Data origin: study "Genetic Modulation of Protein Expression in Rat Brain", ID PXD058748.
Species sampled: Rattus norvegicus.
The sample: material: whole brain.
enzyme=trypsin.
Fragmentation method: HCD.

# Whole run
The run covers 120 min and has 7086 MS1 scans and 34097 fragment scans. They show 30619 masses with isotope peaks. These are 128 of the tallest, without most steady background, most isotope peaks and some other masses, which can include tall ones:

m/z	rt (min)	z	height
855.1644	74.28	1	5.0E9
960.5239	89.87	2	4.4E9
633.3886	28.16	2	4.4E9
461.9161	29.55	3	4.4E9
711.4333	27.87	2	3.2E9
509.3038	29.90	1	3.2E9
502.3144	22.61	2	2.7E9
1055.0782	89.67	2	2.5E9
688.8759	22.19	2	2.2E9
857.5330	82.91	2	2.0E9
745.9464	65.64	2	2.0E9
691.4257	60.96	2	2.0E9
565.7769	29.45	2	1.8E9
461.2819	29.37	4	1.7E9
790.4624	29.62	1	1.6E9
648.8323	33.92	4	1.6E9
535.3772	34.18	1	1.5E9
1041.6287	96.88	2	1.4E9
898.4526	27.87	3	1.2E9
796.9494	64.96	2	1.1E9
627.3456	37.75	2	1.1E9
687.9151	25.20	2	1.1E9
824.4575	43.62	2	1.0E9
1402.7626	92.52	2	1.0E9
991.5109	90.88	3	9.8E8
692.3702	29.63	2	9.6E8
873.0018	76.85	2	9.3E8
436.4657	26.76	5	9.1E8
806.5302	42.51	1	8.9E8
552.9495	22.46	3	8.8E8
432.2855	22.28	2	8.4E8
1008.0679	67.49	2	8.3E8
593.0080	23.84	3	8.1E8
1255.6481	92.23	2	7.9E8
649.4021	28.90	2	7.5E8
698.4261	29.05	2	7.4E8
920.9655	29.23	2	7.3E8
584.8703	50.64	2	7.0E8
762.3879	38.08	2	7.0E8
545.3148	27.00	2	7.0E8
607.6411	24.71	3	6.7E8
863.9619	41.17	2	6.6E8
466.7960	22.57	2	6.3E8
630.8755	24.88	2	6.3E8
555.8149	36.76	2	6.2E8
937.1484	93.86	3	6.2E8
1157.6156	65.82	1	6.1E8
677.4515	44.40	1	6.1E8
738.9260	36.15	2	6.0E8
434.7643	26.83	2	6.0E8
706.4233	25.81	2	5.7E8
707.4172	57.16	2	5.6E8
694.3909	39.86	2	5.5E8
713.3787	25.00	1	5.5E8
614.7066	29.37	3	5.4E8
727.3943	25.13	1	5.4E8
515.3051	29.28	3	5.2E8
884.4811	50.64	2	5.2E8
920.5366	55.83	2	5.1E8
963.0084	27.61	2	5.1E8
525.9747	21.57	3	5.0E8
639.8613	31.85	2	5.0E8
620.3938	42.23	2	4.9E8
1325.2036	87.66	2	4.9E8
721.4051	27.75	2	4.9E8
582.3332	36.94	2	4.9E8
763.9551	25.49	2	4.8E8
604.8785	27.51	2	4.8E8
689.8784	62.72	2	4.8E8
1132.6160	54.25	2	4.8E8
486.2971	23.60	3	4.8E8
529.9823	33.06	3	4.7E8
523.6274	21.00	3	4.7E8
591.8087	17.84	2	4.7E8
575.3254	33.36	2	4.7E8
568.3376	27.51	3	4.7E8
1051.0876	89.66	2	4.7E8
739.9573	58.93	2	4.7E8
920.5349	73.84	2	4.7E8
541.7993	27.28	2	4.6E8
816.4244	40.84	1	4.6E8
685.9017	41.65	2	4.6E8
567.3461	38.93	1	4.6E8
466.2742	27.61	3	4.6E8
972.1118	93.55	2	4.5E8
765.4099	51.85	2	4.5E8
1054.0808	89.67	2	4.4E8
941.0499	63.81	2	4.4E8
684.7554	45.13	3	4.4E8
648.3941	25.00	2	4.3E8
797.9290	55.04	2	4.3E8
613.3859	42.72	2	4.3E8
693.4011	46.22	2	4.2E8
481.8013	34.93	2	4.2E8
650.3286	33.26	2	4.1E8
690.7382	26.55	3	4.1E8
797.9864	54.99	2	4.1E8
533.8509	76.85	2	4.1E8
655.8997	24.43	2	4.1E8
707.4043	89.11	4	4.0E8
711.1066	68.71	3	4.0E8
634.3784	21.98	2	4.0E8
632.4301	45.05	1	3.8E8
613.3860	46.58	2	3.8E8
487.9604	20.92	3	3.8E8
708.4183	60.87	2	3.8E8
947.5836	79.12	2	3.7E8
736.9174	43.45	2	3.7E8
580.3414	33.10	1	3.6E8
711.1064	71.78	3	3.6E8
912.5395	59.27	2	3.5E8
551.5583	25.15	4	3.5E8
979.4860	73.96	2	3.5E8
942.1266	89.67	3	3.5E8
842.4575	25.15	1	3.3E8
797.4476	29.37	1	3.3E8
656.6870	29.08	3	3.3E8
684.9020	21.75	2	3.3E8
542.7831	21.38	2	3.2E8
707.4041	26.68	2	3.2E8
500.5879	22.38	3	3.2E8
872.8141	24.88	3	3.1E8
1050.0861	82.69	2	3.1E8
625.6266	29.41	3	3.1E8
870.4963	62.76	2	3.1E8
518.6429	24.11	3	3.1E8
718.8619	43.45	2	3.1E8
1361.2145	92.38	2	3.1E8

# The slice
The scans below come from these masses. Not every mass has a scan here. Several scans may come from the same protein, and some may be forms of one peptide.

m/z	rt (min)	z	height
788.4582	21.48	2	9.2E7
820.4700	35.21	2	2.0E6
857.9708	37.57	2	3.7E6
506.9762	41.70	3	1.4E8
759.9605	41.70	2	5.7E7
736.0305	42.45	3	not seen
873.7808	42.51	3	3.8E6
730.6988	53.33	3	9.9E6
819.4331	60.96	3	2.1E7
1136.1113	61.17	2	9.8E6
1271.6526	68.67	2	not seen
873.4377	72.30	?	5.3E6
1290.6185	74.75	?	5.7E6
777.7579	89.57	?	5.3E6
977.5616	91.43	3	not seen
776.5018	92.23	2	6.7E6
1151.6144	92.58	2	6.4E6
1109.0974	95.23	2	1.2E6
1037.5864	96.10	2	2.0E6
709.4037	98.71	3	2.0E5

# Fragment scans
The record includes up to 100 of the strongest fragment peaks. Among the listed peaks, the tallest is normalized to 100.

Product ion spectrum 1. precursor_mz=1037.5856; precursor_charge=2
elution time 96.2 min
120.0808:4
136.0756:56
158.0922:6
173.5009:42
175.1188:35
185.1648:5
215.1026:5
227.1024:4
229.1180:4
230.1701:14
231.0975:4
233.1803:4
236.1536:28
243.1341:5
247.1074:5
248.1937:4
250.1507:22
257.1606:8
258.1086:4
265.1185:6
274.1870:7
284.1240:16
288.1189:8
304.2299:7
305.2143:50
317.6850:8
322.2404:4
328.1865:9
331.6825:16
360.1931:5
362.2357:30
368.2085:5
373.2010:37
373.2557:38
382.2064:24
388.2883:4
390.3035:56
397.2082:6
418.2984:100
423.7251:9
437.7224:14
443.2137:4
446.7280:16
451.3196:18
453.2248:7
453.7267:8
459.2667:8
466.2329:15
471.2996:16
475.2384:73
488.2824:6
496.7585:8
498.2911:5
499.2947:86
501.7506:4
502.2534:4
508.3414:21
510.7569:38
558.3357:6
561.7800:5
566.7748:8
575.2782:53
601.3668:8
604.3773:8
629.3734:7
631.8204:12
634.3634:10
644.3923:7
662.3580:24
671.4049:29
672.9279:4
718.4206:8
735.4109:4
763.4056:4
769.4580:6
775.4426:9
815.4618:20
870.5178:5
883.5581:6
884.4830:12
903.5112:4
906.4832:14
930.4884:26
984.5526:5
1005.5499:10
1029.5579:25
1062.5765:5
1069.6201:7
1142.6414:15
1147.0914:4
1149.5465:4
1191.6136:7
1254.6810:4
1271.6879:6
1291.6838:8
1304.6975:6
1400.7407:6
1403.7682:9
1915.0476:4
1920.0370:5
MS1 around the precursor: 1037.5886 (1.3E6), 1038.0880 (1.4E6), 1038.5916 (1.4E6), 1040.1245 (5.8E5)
Annotation:
mz,ion
136.0756,imm. Y
305.2143,tag ion
390.3035,a1
418.2984,b1
451.3196,y1
498.2911,y6-17^2
508.3414,y2
604.3773,b2
671.4049,y3
718.4206,b3
775.4426,b4
883.5581,y5
906.4832,b5
1005.5499,b6
1062.5765,b7
1069.6201,y7
1191.6136,b8
1304.6975,b9
1403.7682,b10
Candidates, best first:
  [TMTpro]-IWNGMVGELVYGK[TMTpro] (99%)

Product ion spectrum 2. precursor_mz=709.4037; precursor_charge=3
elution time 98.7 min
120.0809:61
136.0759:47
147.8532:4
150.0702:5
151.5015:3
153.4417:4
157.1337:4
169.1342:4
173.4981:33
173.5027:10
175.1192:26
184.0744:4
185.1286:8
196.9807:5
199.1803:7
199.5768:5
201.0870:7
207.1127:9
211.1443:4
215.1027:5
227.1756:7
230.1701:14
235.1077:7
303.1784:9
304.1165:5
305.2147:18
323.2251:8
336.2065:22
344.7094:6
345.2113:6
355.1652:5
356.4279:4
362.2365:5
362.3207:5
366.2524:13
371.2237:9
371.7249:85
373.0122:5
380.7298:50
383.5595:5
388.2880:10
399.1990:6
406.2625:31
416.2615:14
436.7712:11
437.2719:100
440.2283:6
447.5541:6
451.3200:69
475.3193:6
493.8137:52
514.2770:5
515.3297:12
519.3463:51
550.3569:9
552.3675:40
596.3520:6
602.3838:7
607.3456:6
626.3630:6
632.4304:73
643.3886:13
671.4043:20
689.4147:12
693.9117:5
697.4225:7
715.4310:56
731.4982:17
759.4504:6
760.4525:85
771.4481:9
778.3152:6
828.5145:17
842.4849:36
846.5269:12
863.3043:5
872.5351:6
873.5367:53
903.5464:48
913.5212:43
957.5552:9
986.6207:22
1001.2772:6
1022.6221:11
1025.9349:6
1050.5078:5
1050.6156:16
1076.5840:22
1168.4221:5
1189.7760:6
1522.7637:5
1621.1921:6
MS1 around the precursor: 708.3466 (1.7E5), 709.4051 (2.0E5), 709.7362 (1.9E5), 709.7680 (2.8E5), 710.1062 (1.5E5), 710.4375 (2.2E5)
Annotation:
mz,ion
120.0809,imm. F
136.0759,imm. Y
175.1192,y1
303.1784,y2
305.2147,tag ion
399.1990,int(AAQQ)
406.2625,b1
416.2615,y3
515.3297,y4
519.3463,b2
626.3630,y5-17
632.4304,b3
643.3886,y5
731.4982,b4
771.4481,y6
828.5145,b5-18
842.4849,y7
846.5269,b5
903.5464,b6
913.5212,y8
1022.6221,a7
1050.6156,b7
1076.5840,y9
Candidates, best first:
  [TMTpro]-TLLVDGFYAAQQVLQR (99%)

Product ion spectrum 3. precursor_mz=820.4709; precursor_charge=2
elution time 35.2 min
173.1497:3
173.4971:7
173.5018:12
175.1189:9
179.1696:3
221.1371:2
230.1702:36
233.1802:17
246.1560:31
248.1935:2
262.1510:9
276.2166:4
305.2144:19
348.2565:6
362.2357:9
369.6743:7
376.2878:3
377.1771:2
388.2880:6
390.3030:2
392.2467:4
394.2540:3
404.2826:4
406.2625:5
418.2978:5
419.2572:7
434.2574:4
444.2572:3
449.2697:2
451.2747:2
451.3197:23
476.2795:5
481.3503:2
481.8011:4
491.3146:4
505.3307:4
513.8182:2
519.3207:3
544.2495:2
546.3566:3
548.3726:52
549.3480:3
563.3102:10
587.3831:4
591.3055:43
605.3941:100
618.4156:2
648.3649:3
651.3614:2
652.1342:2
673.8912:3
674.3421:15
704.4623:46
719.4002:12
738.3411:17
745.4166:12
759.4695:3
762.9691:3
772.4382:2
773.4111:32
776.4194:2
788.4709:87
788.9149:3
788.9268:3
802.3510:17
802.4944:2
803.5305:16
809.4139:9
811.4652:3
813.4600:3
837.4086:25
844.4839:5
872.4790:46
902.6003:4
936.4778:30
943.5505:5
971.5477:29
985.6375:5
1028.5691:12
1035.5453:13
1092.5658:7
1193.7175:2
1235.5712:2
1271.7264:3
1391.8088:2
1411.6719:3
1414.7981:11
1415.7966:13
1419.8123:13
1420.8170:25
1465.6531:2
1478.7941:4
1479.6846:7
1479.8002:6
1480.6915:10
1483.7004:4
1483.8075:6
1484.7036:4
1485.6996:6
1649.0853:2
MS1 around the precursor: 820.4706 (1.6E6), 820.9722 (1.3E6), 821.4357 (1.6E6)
Annotation:
mz,ion
305.2144,tag ion
362.2357,b1
419.2572,b2
451.3197,y1
476.2795,b3
548.3726,y2
563.3102,a4
587.3831,y3-18
591.3055,b4
605.3941,y3
674.3421,b5-64
704.4623,y4
738.3411,b5
773.4111,b6-64
788.4709,prec-64^2
803.5305,y5
809.4139,a6
811.4652,prec-18^2
837.4086,b6
872.4790,b7-64
902.6003,y6
936.4778,b7
971.5477,b8-64
985.6375,y7-64
1028.5691,b9-64
1035.5453,b8
1092.5658,b9
Candidates, best first:
  [TMTpro]-GGGDM[Oxidation]VVVGPK[TMTpro] (99%)

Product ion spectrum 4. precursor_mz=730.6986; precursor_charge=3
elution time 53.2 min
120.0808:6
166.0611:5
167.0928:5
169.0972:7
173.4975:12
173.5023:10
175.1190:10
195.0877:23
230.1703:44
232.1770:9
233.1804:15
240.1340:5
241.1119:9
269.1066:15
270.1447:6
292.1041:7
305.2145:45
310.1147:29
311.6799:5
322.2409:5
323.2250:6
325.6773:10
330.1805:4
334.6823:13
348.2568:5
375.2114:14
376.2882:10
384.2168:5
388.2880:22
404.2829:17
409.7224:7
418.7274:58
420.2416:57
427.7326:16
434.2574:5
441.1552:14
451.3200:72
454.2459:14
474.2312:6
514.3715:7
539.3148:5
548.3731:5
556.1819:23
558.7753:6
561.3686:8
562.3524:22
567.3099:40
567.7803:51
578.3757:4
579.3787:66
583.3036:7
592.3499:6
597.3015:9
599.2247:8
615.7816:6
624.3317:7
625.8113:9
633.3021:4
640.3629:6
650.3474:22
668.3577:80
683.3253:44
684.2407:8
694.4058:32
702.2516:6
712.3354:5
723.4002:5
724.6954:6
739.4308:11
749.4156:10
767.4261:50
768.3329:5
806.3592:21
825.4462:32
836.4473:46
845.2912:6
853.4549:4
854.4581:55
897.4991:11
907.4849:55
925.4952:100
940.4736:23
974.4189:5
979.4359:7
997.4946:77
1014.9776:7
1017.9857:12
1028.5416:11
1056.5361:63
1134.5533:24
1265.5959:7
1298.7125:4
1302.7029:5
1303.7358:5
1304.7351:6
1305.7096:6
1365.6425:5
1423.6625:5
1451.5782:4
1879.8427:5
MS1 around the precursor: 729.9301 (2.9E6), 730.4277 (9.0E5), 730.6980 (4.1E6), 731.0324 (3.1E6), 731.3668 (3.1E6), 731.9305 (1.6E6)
Annotation:
mz,ion
120.0808,imm. F
167.0928,int(HG-28)
195.0877,int(HG)
241.1119,int(MH-28)
269.1066,int(MH)
305.2145,tag ion
310.1147,int(HGD)
420.2416,b1
441.1552,int(MHGD)
451.3200,y1
539.3148,a2
558.7753,y7-18^2
561.3686,y2-18
562.3524,y2-17
567.3099,b2
567.7803,y7^2
579.3787,y2
597.3015,b8^2
625.8113,b9^2
633.3021,y8^2
640.3629,a3
650.3474,b3-18
668.3577,b3
683.3253,b10^2
694.4058,y3
712.3354,y10^2
724.6954,prec-18^3
739.4308,a4
749.4156,b4-18
767.4261,b4
806.3592,b12^2
825.4462,y4
836.4473,b5-18
854.4581,b5
897.4991,a6
907.4849,b6-18
925.4952,b6
940.4736,y5
997.4946,y6
1028.5416,a7
1056.5361,b7
1134.5533,y7
1265.5959,y8
1365.6425,b10
1423.6625,y10
Candidates, best first:
  [TMTpro]-DFTVSAMHGDMDQK[TMTpro] (99%)

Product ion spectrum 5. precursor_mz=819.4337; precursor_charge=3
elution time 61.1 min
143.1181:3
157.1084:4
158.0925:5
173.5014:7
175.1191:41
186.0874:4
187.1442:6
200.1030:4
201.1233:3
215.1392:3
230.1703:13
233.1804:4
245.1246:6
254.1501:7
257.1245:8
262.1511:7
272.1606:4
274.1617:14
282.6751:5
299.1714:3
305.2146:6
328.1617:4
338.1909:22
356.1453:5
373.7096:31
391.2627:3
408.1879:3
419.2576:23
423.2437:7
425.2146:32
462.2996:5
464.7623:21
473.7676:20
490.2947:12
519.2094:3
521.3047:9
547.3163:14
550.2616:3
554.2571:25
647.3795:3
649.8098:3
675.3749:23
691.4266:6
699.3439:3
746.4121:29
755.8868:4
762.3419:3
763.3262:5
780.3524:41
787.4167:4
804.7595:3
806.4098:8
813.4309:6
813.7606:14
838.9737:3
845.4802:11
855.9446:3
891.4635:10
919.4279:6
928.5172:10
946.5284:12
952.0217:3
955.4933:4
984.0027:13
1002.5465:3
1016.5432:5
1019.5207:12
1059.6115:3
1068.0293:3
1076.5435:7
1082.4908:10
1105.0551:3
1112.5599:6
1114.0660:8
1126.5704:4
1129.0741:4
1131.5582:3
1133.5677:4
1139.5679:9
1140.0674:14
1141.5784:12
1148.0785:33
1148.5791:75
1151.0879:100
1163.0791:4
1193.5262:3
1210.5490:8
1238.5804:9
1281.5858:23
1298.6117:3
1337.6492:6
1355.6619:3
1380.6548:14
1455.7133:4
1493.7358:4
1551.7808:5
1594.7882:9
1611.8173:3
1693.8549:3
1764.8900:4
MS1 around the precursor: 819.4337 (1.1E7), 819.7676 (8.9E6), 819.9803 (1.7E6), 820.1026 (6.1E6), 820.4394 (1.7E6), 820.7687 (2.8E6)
Annotation:
mz,ion
157.1084,y1-18
158.0925,y1-17
175.1191,y1
186.0874,int(GQ)
187.1442,int(TI-28)
200.1030,int(QA)
201.1233,int(VT)
215.1392,int(TI)
245.1246,y2-17
254.1501,int(AVT-18)
257.1245,int(AGQ)
262.1511,y2
272.1606,int(AVT)
299.1714,int(QAV)
305.2146,tag ion
328.1617,int(AGQA)
356.1453,int(PEE)
391.2627,a1
408.1879,y3-17
419.2576,b1
425.2146,y3
462.2996,a2
490.2947,b2
519.2094,int(PEEY)
547.3163,b3
550.2616,y8^2
554.2571,y4
647.3795,a4
649.8098,y10^2
675.3749,b4
699.3439,y11^2
746.4121,b5
755.8868,y12^2
762.3419,y6-18
763.3262,y6-17
780.3524,y6
806.4098,y13^2
813.4309,prec-18^3
813.7606,prec-17^3
838.9737,b13^2
845.4802,b6
855.9446,y14^2
891.4635,y15^2
919.4279,y7-17
928.5172,b7-18
946.5284,b7
952.0217,b15^2
955.4933,y16^2
984.0027,y17^2
1016.5432,b16^2
1019.5207,y18^2
1059.6115,b8
1082.4908,y8-17
1210.5490,y9-17
1281.5858,y10-17
1298.6117,y10
1380.6548,y11-17
1493.7358,y12-17
1594.7882,y13-17
1611.8173,y13
1693.8549,y14-17
1764.8900,y15-17
Candidates, best first:
  [TMTpro]-NAGQAVTIVAQYRPEEYSR (99%)

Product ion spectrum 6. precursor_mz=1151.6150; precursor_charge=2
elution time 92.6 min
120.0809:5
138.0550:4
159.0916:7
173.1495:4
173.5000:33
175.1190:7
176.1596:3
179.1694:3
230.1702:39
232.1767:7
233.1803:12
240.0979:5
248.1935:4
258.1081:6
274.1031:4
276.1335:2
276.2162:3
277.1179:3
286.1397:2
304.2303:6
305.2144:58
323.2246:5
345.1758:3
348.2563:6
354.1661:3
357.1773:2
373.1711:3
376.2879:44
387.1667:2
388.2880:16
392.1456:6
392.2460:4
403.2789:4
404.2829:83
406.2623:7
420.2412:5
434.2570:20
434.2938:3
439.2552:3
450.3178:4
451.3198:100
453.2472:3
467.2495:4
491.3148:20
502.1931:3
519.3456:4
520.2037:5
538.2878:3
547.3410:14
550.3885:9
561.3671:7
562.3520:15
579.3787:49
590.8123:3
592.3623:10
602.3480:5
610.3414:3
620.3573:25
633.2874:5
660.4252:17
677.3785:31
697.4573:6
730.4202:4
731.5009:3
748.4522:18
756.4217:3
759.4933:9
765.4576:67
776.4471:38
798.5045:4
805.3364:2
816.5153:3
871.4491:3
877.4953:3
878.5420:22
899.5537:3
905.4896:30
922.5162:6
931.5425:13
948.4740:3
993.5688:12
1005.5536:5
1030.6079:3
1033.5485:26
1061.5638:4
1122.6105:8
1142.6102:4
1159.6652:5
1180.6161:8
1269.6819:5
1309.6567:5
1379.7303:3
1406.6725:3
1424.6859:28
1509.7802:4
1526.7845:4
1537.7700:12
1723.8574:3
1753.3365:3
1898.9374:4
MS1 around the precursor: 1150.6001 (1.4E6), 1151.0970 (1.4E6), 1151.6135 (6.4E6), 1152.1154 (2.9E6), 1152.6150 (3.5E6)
Annotation:
mz,ion
120.0809,imm. F
159.0916,imm. W
240.0979,int(EQ-18)
258.1081,int(EQ)
274.1031,int(SEG)
276.1335,int(QF)
277.1179,int(FE)
286.1397,int(EGV)
305.2144,tag ion
357.1773,int(VEQ)
373.1711,int(SEGV)
376.2879,a1
392.1456,int(FED)
404.2829,b1
434.2938,y1-17
451.3198,y1
491.3148,b2
520.2037,int(QFED)
561.3671,y2-18
562.3520,y2-17
579.3787,y2
592.3623,a3
602.3480,b3-18
620.3573,b3
677.3785,b4
748.4522,a5
765.4576,y3
776.4471,b5
877.4953,a6
878.5420,y4
905.4896,b6
993.5688,y5
1005.5536,a7
1033.5485,b7
1122.6105,y6
1142.6102,prec-18^2
1180.6161,b8
1269.6819,y7
1309.6567,b9
1379.7303,y8-18
1406.6725,b10-18
1424.6859,b10
1509.7802,a11
1526.7845,y9
1537.7700,b11
1723.8574,b12
1898.9374,y13
Candidates, best first:
  [TMTpro]-VSEGVEQFEDIWQK[TMTpro] (99%)

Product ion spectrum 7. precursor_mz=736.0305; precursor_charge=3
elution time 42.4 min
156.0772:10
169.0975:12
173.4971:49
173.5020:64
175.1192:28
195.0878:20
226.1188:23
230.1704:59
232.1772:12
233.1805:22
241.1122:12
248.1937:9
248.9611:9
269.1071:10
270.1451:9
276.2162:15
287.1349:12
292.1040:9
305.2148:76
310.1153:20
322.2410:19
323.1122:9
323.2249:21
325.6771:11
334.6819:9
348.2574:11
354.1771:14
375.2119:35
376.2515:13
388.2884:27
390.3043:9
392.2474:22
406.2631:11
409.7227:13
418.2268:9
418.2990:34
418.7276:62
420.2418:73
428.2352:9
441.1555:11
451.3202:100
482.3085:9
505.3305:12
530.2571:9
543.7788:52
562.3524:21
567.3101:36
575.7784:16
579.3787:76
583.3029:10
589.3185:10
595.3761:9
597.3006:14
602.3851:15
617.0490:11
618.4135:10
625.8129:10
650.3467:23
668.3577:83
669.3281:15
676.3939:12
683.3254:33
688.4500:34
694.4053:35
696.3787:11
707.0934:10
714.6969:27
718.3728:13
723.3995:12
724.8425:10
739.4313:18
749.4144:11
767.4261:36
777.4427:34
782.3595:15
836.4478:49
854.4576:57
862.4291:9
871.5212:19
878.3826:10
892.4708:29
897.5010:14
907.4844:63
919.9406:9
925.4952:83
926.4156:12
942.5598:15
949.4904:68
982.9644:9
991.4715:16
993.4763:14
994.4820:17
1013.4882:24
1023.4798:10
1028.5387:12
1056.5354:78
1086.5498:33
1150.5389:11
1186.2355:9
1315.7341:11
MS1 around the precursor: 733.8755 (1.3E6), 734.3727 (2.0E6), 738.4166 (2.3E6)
Against scan 4, the neutral mass is about 16.00 Da heavier. Shared peaks include scan 4's b6, b7, b8^2, b9^2, b10^2, y1, y2 and y3. Moved by the same mass, divided by the ion's charge: that scan's y6 to 1013.4882, y7 to 1150.5389, y7^2 to 575.7784.
Annotation:
mz,ion
195.0878,int(HG)
241.1122,int(MH-28)
269.1071,int(MH)
305.2148,tag ion
310.1153,int(HGD)
392.2474,a1
420.2418,b1
441.1555,int(MHGD)
451.3202,y1
543.7788,y7-64^2
562.3524,y2-17
567.3101,b2
575.7784,y7^2
579.3787,y2
597.3006,b8^2
625.8129,b9^2
650.3467,b3-18
668.3577,b3
676.3939,y3-18
683.3254,b10^2
694.4053,y3
714.6969,prec-64^3
739.4313,a4
749.4144,b4-18
767.4261,b4
777.4427,y4-64
836.4478,b5-18
854.4576,b5
878.3826,b13^2
892.4708,y5-64
897.5010,a6
907.4844,b6-18
925.4952,b6
949.4904,y6-64
1013.4882,y6
1028.5387,a7
1056.5354,b7
1086.5498,y7-64
1150.5389,y7
Candidates, best first:
  [TMTpro]-DFTVSAMHGDM[Oxidation]DQK[TMTpro] (99%)

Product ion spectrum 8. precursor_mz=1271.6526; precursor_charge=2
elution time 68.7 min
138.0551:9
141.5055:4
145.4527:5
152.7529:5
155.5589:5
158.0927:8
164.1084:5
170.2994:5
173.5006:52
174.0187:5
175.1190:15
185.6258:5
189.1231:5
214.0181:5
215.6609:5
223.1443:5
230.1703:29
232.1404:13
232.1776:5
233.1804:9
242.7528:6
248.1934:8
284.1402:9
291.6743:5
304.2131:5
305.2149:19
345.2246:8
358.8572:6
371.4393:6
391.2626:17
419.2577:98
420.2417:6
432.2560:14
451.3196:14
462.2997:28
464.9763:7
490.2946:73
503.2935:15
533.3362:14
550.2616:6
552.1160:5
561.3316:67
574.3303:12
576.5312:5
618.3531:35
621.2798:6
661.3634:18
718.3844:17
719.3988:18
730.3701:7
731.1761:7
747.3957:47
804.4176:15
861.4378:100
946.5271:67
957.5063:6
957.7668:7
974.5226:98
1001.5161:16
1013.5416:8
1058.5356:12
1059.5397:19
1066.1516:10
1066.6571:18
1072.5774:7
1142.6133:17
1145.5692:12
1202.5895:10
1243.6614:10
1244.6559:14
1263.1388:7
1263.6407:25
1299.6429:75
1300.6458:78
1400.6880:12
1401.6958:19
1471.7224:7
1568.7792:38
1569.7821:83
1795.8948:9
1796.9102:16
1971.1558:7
Annotation:
mz,ion
158.0927,y1-17
175.1190,y1
232.1404,y2
284.1402,int(PW)
305.2149,tag ion
345.2246,y3
391.2626,a1
419.2577,b1
432.2560,y4
462.2997,a2
490.2946,b2
503.2935,y5
533.3362,a3
561.3316,b3
574.3303,y6
618.3531,b4
661.3634,y7
718.3844,y8
719.3988,a5
730.3701,b5-17
747.3957,b5
804.4176,b6
861.4378,b7
946.5271,a8
974.5226,b8
1001.5161,y10
1058.5356,y11
1142.6133,b10
1145.5692,y12
1202.5895,y13
1243.6614,b11
1244.6559,b11 isotope
1263.1388,prec-17^2
1299.6429,y14
1300.6458,y14 isotope
1400.6880,y15
1401.6958,y15 isotope
1471.7224,y16
1568.7792,y17
1795.8948,y20
1796.9102,y20 isotope
Candidates, best first:
  [TMTpro]-NAAGEGGLPATPGSGPWGSAASLGR (99%)

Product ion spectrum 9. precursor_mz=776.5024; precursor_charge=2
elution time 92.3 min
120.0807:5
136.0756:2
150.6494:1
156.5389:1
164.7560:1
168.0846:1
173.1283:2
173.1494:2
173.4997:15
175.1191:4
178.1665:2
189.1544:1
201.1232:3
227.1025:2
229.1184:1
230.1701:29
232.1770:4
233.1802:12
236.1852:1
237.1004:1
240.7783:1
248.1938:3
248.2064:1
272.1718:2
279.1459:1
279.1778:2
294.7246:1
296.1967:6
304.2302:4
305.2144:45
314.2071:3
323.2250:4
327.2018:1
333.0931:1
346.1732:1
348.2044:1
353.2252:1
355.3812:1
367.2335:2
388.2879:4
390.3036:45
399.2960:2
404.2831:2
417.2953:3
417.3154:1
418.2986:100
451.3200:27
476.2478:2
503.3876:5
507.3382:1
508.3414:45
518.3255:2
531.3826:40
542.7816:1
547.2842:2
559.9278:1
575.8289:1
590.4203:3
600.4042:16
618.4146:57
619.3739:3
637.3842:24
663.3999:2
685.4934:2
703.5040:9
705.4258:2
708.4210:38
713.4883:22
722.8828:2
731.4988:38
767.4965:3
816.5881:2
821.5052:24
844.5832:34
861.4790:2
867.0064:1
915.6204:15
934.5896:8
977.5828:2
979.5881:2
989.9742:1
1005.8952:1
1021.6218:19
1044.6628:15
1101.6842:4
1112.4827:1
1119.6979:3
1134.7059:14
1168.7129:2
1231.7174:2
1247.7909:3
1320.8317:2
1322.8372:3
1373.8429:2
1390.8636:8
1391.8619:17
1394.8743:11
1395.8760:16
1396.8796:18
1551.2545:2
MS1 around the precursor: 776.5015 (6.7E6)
Annotation:
mz,ion
173.1283,int(IS-28)
201.1232,int(IS)
296.1967,int(ISI-18)
305.2144,tag ion
314.2071,int(ISI)
390.3036,a1
418.2986,b1
451.3200,y1
503.3876,a2
508.3414,y2
531.3826,b2
590.4203,a3
600.4042,b3-18
618.4146,b3
619.3739,y3-18
637.3842,y3
703.5040,a4
708.4210,y4
713.4883,b4-18
731.4988,b4
767.4965,prec-18^2
816.5881,a5
821.5052,y5
844.5832,b5
915.6204,b6
934.5896,y6
1021.6218,y7
1044.6628,b7
1101.6842,b8
1134.7059,y8
Candidates, best first:
  [TMTpro]-IISIIAEGK[TMTpro] (99%)

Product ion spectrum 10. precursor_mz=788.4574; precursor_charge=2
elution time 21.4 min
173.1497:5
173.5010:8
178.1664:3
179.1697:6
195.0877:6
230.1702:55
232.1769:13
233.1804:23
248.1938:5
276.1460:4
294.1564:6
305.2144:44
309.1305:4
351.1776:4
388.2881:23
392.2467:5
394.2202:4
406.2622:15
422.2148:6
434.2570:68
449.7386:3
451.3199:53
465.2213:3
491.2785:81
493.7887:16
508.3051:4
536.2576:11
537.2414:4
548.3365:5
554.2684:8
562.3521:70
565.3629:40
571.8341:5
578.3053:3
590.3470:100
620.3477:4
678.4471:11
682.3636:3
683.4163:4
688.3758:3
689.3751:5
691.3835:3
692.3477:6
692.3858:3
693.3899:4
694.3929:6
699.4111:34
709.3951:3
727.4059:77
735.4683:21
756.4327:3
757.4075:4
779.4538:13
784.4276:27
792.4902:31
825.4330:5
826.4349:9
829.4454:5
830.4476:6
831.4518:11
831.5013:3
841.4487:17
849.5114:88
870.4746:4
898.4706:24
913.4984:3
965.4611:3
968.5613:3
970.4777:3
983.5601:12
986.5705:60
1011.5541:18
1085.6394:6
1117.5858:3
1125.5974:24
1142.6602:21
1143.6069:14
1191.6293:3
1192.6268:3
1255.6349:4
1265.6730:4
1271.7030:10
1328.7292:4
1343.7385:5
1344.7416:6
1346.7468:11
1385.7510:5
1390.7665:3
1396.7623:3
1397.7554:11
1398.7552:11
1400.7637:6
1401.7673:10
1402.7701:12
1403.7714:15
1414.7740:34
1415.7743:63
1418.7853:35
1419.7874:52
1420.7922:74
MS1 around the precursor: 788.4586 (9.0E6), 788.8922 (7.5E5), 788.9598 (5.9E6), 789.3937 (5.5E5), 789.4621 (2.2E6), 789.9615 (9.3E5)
Annotation:
mz,ion
195.0877,int(HG)
294.1564,int(GVH)
305.2144,tag ion
309.1305,int(HGGG)
351.1776,int(GVHG)
406.2622,a1
434.2570,b1
449.7386,b7^2
451.3199,y1
491.2785,b2
493.7887,y7^2
548.3365,y2-17
562.3521,a3
565.3629,y2
571.8341,y9^2
590.3470,b3
678.4471,y3
699.4111,a4
709.3951,b4-18
727.4059,b4
735.4683,y4
756.4327,a5
779.4538,prec-18^2
784.4276,b5
792.4902,y5
841.4487,b6
849.5114,y6
870.4746,a7
898.4706,b7
983.5601,a8
986.5705,y7
1011.5541,b8
1085.6394,y8
1125.5974,b9
1142.6602,y9
Candidates, best first:
  [TMTpro]-EGVHGGGLNK[TMTpro] (99%)

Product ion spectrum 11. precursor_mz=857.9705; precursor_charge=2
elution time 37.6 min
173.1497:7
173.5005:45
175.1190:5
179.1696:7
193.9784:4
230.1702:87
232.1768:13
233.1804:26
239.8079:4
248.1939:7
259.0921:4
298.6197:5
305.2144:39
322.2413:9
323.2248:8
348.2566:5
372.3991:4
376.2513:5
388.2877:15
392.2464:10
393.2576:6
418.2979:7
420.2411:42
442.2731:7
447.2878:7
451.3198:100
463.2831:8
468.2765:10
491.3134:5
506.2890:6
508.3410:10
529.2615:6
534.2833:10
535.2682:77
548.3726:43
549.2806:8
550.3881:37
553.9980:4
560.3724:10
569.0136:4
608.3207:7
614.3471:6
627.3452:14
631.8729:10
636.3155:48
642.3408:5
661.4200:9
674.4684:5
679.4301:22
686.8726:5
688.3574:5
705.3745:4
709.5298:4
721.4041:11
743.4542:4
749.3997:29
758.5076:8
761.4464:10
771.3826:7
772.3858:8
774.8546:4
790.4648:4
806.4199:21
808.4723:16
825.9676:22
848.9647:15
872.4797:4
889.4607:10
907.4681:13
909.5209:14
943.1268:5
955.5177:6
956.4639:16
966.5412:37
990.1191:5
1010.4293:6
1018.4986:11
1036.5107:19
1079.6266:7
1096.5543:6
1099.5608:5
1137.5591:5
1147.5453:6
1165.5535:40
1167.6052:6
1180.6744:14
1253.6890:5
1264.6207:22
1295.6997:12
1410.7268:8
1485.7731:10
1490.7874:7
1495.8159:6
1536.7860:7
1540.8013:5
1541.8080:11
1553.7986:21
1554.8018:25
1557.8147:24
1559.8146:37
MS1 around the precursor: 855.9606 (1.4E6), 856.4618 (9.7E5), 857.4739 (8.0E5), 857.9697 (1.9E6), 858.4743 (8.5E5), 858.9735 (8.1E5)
Annotation:
mz,ion
259.0921,int(EE)
305.2144,tag ion
392.2464,a1
420.2411,b1
451.3198,y1
535.2682,b2
550.3881,y2
608.3207,a3
636.3155,b3
661.4200,y3-18
679.4301,y3
721.4041,a4
749.3997,b4
790.4648,y4-18
806.4199,b5
808.4723,y4
848.9647,prec-18^2
889.4607,b6-18
907.4681,b6
909.5209,y5
966.5412,y6
1018.4986,b7-18
1036.5107,b7
1079.6266,y7
1137.5591,a8
1147.5453,b8-18
1165.5535,b8
1180.6744,y8
1264.6207,b9
1295.6997,y9
Candidates, best first:
  [TMTpro]-DDTLGTEEVK[TMTpro] (99%)

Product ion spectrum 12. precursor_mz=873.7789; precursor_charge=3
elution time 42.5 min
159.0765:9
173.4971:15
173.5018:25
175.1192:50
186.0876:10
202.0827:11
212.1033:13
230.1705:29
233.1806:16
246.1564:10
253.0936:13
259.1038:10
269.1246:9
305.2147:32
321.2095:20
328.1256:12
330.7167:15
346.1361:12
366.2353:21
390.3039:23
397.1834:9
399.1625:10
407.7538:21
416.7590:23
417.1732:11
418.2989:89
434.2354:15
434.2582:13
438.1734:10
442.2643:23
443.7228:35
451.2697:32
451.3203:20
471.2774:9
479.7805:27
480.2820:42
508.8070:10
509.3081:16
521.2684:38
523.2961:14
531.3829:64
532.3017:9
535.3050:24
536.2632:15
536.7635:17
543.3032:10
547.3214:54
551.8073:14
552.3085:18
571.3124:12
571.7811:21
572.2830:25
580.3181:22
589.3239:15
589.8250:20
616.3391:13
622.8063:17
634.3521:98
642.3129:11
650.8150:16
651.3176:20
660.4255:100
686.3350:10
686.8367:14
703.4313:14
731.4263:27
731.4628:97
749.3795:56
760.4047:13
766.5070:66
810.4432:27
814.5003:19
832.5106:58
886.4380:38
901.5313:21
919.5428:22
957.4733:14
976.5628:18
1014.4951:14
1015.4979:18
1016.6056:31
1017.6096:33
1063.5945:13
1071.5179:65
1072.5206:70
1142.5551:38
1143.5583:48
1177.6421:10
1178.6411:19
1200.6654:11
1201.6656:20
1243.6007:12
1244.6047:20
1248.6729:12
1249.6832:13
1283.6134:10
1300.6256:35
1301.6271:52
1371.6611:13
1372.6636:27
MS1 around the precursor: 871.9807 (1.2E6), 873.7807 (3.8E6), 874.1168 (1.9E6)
Annotation:
mz,ion
159.0765,int(GT)
175.1192,y1
186.0876,int(GGA)
202.0827,int(GSG)
246.1564,y2
253.0936,int(HD)
259.1038,int(GSGG)
305.2147,tag ion
390.3039,a1
418.2989,b1
434.2354,y4
443.7228,y8^2
521.2684,y5
531.3829,b2
536.2632,y11^2
536.7635,y11^2 isotope
571.7811,y12^2
572.2830,y12^2 isotope
616.3391,y6-18
634.3521,y6
650.8150,y14^2
651.3176,y14^2 isotope
660.4255,b3
686.3350,y15^2
686.8367,y15^2 isotope
731.4628,b4
749.3795,y7
814.5003,b5-18
832.5106,b5
886.4380,y8
901.5313,b6-18
919.5428,b6
957.4733,y9
976.5628,b7
1014.4951,y10
1015.4979,y10 isotope
1063.5945,b8
1071.5179,y11
1072.5206,y11 isotope
1142.5551,y12
1143.5583,y12 isotope
1177.6421,b10
1243.6007,y13
1248.6729,b11
1249.6832,b11 isotope
1300.6256,y14
1301.6271,y14 isotope
1371.6611,y15
Candidates, best first:
  [TMTpro]-LLEATSGSGGAAGTAGGAHDLSSTAR (99%)

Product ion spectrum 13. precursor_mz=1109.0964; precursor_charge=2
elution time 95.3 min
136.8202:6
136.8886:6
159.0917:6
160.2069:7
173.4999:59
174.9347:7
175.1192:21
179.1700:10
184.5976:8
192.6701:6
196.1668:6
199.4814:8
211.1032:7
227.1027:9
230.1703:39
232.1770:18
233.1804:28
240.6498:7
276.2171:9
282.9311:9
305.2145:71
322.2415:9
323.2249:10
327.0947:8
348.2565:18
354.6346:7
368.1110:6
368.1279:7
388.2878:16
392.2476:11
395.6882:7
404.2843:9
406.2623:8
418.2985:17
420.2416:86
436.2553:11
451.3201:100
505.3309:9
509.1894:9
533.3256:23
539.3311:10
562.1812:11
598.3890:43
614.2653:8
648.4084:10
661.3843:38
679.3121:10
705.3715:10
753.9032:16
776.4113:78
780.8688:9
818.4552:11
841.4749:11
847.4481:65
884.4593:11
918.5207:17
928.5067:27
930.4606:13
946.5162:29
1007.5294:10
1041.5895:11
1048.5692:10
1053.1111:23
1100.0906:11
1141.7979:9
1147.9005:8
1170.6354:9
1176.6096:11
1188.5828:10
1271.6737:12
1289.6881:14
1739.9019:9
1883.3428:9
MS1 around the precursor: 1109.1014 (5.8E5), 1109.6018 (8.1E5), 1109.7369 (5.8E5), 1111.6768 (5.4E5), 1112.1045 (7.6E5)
Annotation:
mz,ion
305.2145,tag ion
392.2476,a1
420.2416,b1
451.3201,y1
505.3309,a2
533.3256,b2
598.3890,y2
661.3843,b3
776.4113,b4
841.4749,y4
847.4481,b5
918.5207,a6
928.5067,y5
946.5162,b6
1041.5895,y6
1100.0906,prec-18^2
1170.6354,y7
1176.6096,b8
1271.6737,y8
1289.6881,b9
Candidates, best first:
  [TMTpro]-DLQDAVTELSNEFK[TMTpro] (99%)

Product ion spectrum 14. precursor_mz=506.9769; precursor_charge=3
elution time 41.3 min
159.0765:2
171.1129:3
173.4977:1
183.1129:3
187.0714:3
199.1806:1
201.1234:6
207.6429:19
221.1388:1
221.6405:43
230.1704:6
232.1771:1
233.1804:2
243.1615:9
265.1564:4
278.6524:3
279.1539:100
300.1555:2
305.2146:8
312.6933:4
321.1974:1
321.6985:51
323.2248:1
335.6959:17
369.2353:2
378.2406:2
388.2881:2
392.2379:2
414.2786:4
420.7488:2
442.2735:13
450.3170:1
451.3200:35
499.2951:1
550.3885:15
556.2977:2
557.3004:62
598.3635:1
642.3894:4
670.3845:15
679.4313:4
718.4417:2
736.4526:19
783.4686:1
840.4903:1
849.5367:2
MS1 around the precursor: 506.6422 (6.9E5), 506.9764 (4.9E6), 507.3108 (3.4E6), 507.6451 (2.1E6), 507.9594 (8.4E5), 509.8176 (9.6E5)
Annotation:
mz,ion
159.0765,int(GE-28)
171.1129,int(IG)
187.0714,int(GE)
221.6405,b1^2
279.1539,b2^2
300.1555,int(IGE)
305.2146,tag ion
335.6959,b3^2
392.2379,b4^2
414.2786,a1
420.7488,b5^2
442.2735,b1
451.3200,y1
550.3885,y2
557.3004,b2
642.3894,a3
670.3845,b3
679.4313,y3
718.4417,y4-18
736.4526,y4
783.4686,b4
840.4903,b5
849.5367,y5
Candidates, best first:
  [TMTpro]-HDIIGEVK[TMTpro] (99%)

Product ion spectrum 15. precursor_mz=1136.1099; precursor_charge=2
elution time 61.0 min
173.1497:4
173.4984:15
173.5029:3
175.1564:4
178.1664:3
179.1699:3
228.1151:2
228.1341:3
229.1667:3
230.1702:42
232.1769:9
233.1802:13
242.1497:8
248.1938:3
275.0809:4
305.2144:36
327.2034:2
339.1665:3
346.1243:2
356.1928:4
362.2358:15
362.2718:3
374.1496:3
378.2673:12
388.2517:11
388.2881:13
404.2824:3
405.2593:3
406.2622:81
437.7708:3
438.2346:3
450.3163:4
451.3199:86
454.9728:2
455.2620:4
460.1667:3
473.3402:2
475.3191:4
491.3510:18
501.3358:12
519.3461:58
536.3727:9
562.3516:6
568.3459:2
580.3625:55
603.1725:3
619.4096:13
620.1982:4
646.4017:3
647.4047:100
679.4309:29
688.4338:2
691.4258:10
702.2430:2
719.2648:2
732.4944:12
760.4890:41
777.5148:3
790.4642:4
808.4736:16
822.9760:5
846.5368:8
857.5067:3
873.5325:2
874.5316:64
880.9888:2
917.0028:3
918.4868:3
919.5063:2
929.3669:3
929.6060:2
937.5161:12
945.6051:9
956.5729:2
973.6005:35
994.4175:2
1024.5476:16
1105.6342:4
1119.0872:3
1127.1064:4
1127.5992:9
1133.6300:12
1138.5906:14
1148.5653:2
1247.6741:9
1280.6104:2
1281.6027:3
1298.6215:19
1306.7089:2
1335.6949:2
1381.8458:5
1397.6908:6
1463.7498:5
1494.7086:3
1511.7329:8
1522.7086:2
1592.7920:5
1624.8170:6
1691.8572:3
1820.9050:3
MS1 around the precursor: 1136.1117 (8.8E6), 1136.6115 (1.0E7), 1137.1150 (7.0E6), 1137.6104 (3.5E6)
Annotation:
mz,ion
228.1341,int(LN)
242.1497,int(IQ)
275.0809,int(C[Carbamidomethyl]N)
305.2144,tag ion
327.2034,int(LNV)
346.1243,int(SEE)
356.1928,int(QLN)
374.1496,int(NVC[Carbamidomethyl])
378.2673,a1
406.2622,b1
451.3199,y1
455.2620,int(QLNV)
460.1667,int(NSEE)
491.3510,a2
501.3358,b2-18
519.3461,b2
562.3516,y2-18
580.3625,y2
619.4096,a3
647.4047,b3
679.4309,y3
732.4944,a4
760.4890,b4
790.4642,y4-18
808.4736,y4
846.5368,a5
857.5067,b5-17
874.5316,b5
919.5063,y5-18
937.5161,y5
945.6051,a6
956.5729,b6-17
973.6005,b6
1024.5476,y6
1105.6342,a7
1127.1064,prec-18^2
1127.5992,prec-17^2
1133.6300,b7
1138.5906,y7
1247.6741,b8
1280.6104,y8-18
1281.6027,y8-17
1298.6215,y8
1397.6908,y9
1463.7498,b10
1494.7086,y10-17
1511.7329,y10
1592.7920,b11
1624.8170,y11
1691.8572,b12
1820.9050,b13
Candidates, best first:
  [TMTpro]-TIQLNVC[Carbamidomethyl]NSEEVEK[TMTpro] (99%)

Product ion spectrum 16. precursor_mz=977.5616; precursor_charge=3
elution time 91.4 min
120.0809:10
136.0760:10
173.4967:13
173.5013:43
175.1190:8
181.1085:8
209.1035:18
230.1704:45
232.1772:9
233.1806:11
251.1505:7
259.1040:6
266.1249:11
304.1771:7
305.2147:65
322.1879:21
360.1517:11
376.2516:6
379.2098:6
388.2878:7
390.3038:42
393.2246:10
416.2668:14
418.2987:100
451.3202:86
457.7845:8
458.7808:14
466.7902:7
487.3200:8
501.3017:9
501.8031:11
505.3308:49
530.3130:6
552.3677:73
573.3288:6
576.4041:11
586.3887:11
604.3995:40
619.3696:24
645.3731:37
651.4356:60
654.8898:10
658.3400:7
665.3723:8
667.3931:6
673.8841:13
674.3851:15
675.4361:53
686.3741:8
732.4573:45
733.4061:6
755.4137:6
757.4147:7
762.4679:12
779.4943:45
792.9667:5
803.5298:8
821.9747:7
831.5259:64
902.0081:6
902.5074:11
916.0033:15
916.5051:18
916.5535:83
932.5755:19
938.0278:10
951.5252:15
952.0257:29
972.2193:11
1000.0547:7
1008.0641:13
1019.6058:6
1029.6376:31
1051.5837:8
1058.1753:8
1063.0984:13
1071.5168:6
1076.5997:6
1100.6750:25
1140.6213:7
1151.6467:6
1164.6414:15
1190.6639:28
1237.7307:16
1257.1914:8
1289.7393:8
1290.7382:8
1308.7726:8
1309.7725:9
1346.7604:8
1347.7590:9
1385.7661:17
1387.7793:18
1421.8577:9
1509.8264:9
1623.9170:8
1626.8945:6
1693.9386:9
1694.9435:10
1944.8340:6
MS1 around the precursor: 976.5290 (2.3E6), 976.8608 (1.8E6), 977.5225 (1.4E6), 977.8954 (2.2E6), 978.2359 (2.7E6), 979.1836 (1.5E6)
Annotation:
mz,ion
136.0760,imm. Y
181.1085,int(AH-28)
209.1035,int(AH)
251.1505,int(IH)
259.1040,int(SGN)
266.1249,int(HQ)
305.2147,tag ion
322.1879,int(LAH)
360.1517,int(TSGN)
379.2098,int(IHQ)
390.3038,a1
393.2246,int(LAHA)
418.2987,b1
451.3202,y1
458.7808,y5^2
487.3200,b2-18
505.3308,b2
552.3677,y2
576.4041,a3
586.3887,b3-18
604.3995,b3
619.3696,y8^2
651.4356,y3
654.8898,y9^2
675.4361,b4
732.4573,b5
762.4679,y4-17
779.4943,y4
792.9667,y11^2
803.5298,a6
831.5259,b6
916.0033,b16^2
916.5051,b16^2 isotope
916.5535,y5
932.5755,b7
951.5252,b17^2
952.0257,b17^2 isotope
1000.0547,y16^2
1008.0641,b18^2
1019.6058,b8
1029.6376,y6
1076.5997,b19^2
1100.6750,y7
1140.6213,b20^2
1190.6639,b10
1237.7307,y8
1257.1914,y22^2
1289.7393,b11
1290.7382,b11 isotope
1308.7726,y9
1309.7725,y9 isotope
1346.7604,b12
1347.7590,b12 isotope
1421.8577,y10
1509.8264,b13
1623.9170,y12-18
1693.9386,b15
1694.9435,b15 isotope
Candidates, best first:
  [TMTpro]-ISVAGVTSGNVGYLAHAIHQVTK[TMTpro] (99%)

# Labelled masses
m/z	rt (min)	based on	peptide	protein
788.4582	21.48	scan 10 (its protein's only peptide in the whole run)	[TMTpro]-EGVHGGGLNK[TMTpro]	Pfn2 (rests on one peptide)
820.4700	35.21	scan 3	[TMTpro]-GGGDM[Oxidation]VVVGPK[TMTpro]	Tdrkh
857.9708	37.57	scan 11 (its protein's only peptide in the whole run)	[TMTpro]-DDTLGTEEVK[TMTpro]	Erich5 (rests on one peptide)
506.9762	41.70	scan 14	[TMTpro]-HDIIGEVK[TMTpro]	Syt2
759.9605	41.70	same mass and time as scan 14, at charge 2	[TMTpro]-HDIIGEVK[TMTpro]	Syt2
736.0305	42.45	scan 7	[TMTpro]-DFTVSAMHGDM[Oxidation]DQK[TMTpro]	a variant or close relative of Eif4a2
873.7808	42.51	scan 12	[TMTpro]-LLEATSGSGGAAGTAGGAHDLSSTAR	Sptbn4
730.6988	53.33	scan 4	[TMTpro]-DFTVSAMHGDMDQK[TMTpro]	a variant or close relative of Eif4a2
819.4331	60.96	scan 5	[TMTpro]-NAGQAVTIVAQYRPEEYSR	Dlg1
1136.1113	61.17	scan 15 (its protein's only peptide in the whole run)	[TMTpro]-TIQLNVC[Carbamidomethyl]NSEEVEK[TMTpro]	Bdh1 (rests on one peptide)
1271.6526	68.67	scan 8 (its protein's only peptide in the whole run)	[TMTpro]-NAAGEGGLPATPGSGPWGSAASLGR	Prrt3 (rests on one peptide)
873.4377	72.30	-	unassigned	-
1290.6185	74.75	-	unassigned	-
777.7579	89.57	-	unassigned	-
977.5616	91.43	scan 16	[TMTpro]-ISVAGVTSGNVGYLAHAIHQVTK[TMTpro]	Got2
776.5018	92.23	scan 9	[TMTpro]-IISIIAEGK[TMTpro]	Ranbp6
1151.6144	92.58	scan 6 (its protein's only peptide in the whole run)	[TMTpro]-VSEGVEQFEDIWQK[TMTpro]	Cnot3 (rests on one peptide)
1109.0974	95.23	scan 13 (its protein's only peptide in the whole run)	[TMTpro]-DLQDAVTELSNEFK[TMTpro]	Fyco1 (rests on one peptide)
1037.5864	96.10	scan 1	[TMTpro]-IWNGMVGELVYGK[TMTpro]	Gria2 (or a close relative)
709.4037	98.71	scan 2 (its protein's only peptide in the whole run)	[TMTpro]-TLLVDGFYAAQQVLQR	Tmlhe (rests on one peptide)